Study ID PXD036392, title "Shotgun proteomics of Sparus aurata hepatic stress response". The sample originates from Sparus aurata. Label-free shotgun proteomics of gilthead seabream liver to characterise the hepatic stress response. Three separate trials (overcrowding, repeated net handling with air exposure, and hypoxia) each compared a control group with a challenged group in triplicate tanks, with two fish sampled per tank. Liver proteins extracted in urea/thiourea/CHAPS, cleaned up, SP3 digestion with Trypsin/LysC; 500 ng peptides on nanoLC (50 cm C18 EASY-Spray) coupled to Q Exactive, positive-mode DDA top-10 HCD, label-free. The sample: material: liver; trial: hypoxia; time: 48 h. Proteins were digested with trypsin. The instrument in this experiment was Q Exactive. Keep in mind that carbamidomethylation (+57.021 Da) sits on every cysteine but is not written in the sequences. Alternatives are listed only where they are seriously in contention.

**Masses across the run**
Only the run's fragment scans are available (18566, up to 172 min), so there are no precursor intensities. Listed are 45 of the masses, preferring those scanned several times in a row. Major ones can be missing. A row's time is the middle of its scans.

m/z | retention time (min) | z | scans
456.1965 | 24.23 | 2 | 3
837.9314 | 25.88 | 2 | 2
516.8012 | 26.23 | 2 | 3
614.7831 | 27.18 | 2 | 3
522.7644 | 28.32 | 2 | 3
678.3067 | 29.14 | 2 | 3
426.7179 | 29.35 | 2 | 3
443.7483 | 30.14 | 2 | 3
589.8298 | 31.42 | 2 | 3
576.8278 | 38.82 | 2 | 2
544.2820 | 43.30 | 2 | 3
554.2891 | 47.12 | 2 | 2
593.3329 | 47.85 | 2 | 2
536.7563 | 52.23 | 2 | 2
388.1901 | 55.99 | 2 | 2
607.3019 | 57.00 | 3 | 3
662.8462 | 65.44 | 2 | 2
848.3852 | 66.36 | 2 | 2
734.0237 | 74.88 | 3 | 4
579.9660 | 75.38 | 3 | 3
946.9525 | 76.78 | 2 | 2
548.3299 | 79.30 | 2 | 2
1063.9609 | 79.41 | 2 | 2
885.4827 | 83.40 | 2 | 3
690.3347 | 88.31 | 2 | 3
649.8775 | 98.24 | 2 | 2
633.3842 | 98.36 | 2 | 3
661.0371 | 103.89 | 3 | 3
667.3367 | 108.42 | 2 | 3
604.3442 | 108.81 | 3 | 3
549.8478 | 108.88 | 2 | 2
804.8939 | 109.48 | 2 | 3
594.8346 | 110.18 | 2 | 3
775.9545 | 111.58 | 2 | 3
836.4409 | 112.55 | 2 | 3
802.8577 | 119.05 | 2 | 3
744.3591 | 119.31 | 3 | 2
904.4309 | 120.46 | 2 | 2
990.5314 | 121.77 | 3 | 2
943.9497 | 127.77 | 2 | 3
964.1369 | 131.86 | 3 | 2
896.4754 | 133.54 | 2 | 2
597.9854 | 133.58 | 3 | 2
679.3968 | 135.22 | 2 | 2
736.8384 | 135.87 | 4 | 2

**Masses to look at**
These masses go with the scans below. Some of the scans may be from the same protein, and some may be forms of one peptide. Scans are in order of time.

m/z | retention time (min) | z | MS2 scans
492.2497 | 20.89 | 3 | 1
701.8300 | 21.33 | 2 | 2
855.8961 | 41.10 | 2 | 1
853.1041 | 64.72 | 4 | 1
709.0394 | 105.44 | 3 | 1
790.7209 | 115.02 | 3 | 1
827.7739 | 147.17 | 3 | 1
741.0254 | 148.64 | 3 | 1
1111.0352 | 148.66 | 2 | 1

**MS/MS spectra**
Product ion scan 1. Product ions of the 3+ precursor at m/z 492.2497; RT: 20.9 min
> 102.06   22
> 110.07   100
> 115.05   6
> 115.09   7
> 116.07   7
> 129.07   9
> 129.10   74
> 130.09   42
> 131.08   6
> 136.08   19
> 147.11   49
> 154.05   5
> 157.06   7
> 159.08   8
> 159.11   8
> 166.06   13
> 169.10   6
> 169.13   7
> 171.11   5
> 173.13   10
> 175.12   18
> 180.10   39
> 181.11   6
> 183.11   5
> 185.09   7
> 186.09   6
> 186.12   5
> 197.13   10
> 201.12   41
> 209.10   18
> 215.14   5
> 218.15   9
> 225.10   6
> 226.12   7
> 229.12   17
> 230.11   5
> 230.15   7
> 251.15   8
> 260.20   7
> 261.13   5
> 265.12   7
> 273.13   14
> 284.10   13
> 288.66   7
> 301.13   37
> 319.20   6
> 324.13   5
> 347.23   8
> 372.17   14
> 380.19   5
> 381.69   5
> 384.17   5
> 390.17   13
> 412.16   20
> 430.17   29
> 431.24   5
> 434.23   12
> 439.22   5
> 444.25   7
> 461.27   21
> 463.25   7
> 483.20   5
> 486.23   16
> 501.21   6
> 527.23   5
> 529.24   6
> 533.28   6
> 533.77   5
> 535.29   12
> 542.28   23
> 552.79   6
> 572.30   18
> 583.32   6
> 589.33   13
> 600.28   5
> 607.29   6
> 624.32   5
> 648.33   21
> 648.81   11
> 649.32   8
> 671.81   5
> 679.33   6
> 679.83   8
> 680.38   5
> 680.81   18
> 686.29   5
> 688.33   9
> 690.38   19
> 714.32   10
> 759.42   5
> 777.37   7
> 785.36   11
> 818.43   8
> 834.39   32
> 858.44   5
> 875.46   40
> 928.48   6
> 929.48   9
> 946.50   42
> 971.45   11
Match: VEYHAGGATQNSIK (99%)
Assignments:
ion	m/z
immonium E	102.06
immonium H	110.07
int GG	115.05
int AG	129.07
y1-H2O	129.10
y1-NH3	130.09
immonium Y	136.08
y1	147.11
int HA-CO	181.11
int AGG	186.09
a2	201.12
int HA	209.10
b2	229.12
int TQ	230.11
y2	260.20
int YH-CO	273.13
int YH	301.13
y3	347.23
int YHA	372.17
int EYH-H2O	412.16
int EYH	430.17
y4-NH3	444.25
y4	461.27
int EYHA	501.21
b4	529.24
y11-H2O 2+	533.28
y11-NH3 2+	533.77
y11 2+	542.28
y5-NH3	572.30
y5	589.33
b5	600.28
y13-H2O 2+	679.33
y13-NH3 2+	679.83
y13 2+	688.33
y6	690.38
b7	714.32
b8	785.36
y8	818.43
y9-NH3	858.44
y9	875.46
y10-H2O	928.48
y10-NH3	929.48
y10	946.50

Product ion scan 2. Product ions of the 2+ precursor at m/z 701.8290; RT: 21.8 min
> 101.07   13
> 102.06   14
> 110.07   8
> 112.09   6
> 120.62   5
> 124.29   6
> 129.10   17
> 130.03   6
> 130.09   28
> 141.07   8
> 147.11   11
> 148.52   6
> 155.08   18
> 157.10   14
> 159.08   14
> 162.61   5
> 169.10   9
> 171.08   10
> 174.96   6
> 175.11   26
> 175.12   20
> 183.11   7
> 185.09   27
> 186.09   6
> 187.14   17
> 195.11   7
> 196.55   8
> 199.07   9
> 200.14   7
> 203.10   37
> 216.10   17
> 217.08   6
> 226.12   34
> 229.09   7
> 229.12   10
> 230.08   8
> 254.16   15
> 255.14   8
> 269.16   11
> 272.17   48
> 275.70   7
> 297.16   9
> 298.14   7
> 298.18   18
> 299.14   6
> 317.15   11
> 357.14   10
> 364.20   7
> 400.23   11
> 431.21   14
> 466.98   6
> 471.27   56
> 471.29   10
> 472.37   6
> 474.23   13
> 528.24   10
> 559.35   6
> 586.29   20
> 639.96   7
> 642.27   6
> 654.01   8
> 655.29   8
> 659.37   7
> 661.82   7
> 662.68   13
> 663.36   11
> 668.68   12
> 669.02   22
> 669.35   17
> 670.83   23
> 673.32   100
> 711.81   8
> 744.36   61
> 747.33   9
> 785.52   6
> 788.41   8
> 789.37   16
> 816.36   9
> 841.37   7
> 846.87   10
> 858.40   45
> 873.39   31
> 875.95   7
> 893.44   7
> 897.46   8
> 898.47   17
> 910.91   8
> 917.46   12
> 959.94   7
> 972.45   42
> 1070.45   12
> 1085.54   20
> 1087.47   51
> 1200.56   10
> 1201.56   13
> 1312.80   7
Match: TTLDNNASDAQPR (99%)
Assignments:
ion	m/z
immonium Q	101.07
immonium R-NH3	112.09
int AS-H2O	141.07
int AS	159.08
a2	175.11
y1	175.12
b2-H2O	185.09
int NA	186.09
b2	203.10
int QP	226.12
int NN	229.09
int LD	229.12
int DN	230.08
y2-H2O	254.16
y2-NH3	255.14
y2	272.17
int AQP	297.16
b3-H2O	298.18
y3	400.23
b4	431.21
y4	471.27
y5	586.29
b6-NH3	642.27
y6	673.32
y7	744.36
y8-NH3	841.37
y8	858.40
y9	972.45
y10-NH3	1070.45
y10	1087.47
y11	1200.56
y11 isotope	1201.56

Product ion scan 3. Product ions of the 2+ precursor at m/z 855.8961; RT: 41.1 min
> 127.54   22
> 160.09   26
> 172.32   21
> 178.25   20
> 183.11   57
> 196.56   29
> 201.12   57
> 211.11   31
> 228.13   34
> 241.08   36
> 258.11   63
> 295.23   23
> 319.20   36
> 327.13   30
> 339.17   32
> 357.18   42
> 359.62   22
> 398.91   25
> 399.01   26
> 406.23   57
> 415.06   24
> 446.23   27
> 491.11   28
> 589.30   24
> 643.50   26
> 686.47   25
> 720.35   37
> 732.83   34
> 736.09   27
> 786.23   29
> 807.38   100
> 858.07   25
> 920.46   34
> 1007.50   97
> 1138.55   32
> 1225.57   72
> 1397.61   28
Match: EVQESMSISNEASTAK (99%)
Assignments:
ion	m/z
a2	201.12
b2-H2O	211.11
int VQ	228.13
int QE	258.11
y3	319.20
b3-H2O	339.17
b3	357.18
y4	406.23
y7	720.35
y8	807.38
y9	920.46
y10	1007.50
y11	1138.55
y12	1225.57

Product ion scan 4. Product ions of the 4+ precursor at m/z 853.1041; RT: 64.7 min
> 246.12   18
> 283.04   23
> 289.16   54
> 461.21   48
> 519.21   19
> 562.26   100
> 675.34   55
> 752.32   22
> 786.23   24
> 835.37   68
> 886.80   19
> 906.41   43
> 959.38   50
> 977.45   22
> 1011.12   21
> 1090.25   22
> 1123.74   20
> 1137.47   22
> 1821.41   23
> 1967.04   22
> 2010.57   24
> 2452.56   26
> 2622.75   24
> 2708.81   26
Match: AEDAHIDAHYYEQDEEPTGTCAACITGDNR (90%)
Assignments:
ion	m/z
y2	289.16
y4	461.21
y5	562.26
y6	675.34
b7	752.32
y7	835.37
y8	906.41
y9	977.45
y10	1137.47

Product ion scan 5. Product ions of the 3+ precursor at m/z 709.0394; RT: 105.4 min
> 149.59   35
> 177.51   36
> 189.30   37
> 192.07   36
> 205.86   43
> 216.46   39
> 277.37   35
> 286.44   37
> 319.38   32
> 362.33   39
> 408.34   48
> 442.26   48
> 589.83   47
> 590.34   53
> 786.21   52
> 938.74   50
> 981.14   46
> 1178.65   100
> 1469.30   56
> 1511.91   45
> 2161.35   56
Match: unidentified

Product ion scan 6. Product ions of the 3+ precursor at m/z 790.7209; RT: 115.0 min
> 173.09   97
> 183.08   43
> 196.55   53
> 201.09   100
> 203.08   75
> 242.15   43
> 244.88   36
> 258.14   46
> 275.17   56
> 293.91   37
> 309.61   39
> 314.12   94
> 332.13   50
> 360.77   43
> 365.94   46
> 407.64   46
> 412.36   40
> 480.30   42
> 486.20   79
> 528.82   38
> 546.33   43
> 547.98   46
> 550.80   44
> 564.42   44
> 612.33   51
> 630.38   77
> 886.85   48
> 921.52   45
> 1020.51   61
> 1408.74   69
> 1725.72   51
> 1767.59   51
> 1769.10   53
Match: EAMATSEELGQDLEHVELLQK (90%)
Assignments:
ion	m/z
a2	173.09
b2-H2O	183.08
b2	201.09
int AM	203.08
int LQ	242.15
y2-NH3	258.14
y2	275.17
b3-H2O	314.12
b3	332.13
b5-H2O	486.20
y10 2+	612.33
y5	630.38
y12	1408.74

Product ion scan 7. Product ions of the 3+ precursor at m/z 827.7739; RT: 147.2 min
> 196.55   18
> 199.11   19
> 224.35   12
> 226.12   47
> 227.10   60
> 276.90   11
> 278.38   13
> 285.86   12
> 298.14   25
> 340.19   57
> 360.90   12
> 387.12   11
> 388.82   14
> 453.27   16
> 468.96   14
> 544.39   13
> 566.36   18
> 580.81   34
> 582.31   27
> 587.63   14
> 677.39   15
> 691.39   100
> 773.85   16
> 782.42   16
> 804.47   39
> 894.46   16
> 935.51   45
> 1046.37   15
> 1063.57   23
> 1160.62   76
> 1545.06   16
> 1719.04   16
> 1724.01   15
Match: ELPELILDTPEAPQMLGQFIAR (90%)
Assignments:
ion	m/z
int TP	199.11
int PQ	226.12
int PE	227.10
int PEA	298.14
b3	340.19
int LPEL	453.27
int PELIL	566.36
y10 2+	580.81
b5	582.31
b6-H2O	677.39
y6	691.39
y7	804.47
y8	935.51
y9	1063.57
y10	1160.62

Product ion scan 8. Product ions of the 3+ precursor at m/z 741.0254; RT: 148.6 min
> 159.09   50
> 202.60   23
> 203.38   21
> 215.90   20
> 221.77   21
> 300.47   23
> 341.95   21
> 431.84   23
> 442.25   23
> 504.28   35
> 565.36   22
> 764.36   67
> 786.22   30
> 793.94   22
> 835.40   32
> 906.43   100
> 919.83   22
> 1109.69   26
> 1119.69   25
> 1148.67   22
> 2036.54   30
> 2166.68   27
Match: LASEILMQNWEAAMEDLTR (60%)
Assignments:
ion	m/z
immonium W	159.09
y4	504.28
y6	764.36
y7	835.40
y8	906.43

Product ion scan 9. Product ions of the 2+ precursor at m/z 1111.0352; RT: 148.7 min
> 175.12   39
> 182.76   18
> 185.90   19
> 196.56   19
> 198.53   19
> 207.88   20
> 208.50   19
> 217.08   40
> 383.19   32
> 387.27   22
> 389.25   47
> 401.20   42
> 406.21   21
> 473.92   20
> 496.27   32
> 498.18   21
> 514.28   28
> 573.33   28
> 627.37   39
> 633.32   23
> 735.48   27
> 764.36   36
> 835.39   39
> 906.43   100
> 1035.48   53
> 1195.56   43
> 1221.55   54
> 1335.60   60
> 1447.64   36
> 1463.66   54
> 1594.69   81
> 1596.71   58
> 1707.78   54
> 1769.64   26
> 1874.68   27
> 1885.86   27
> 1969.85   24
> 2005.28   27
Match: LASEILMQNWEAAMEDLTR (99%)
Assignments:
ion	m/z
y1	175.12
int SE	217.08
b4-H2O	383.19
y3	389.25
b4	401.20
b5-H2O	496.27
b5	514.28
b6	627.37
y5	633.32
y6	764.36
y7	835.39
y8	906.43
y9	1035.48
y10	1221.55
y11	1335.60
y12	1463.66
y13	1594.69
y14	1707.78

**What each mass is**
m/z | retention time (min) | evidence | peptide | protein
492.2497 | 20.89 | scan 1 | VEYHAGGATQNSIK | ADK
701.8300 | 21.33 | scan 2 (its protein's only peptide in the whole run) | TTLDNNASDAQPR | KANK1 (rests on one peptide)
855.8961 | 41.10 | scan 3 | EVQESMSISNEASTAK | CAPZA2
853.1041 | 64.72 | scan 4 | AEDAHIDAHYYEQDEEPTGTCAACITGDNR | ADK
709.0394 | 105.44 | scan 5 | unassigned | -
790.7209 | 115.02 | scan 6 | EAMATSEELGQDLEHVELLQK | SPTAN1
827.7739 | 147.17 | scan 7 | ELPELILDTPEAPQMLGQFIAR | pdcd4a
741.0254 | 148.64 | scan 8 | LASEILMQNWEAAMEDLTR (uncertain) | eif3ea, if the peptide is right
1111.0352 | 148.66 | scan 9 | LASEILMQNWEAAMEDLTR | eif3ea

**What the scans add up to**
- Scans 1 and 4: 2 peptides of adenosine kinase (ADK, A0A671YU26). These scans cover residues 84-97 and 129-158 of its 405 residues.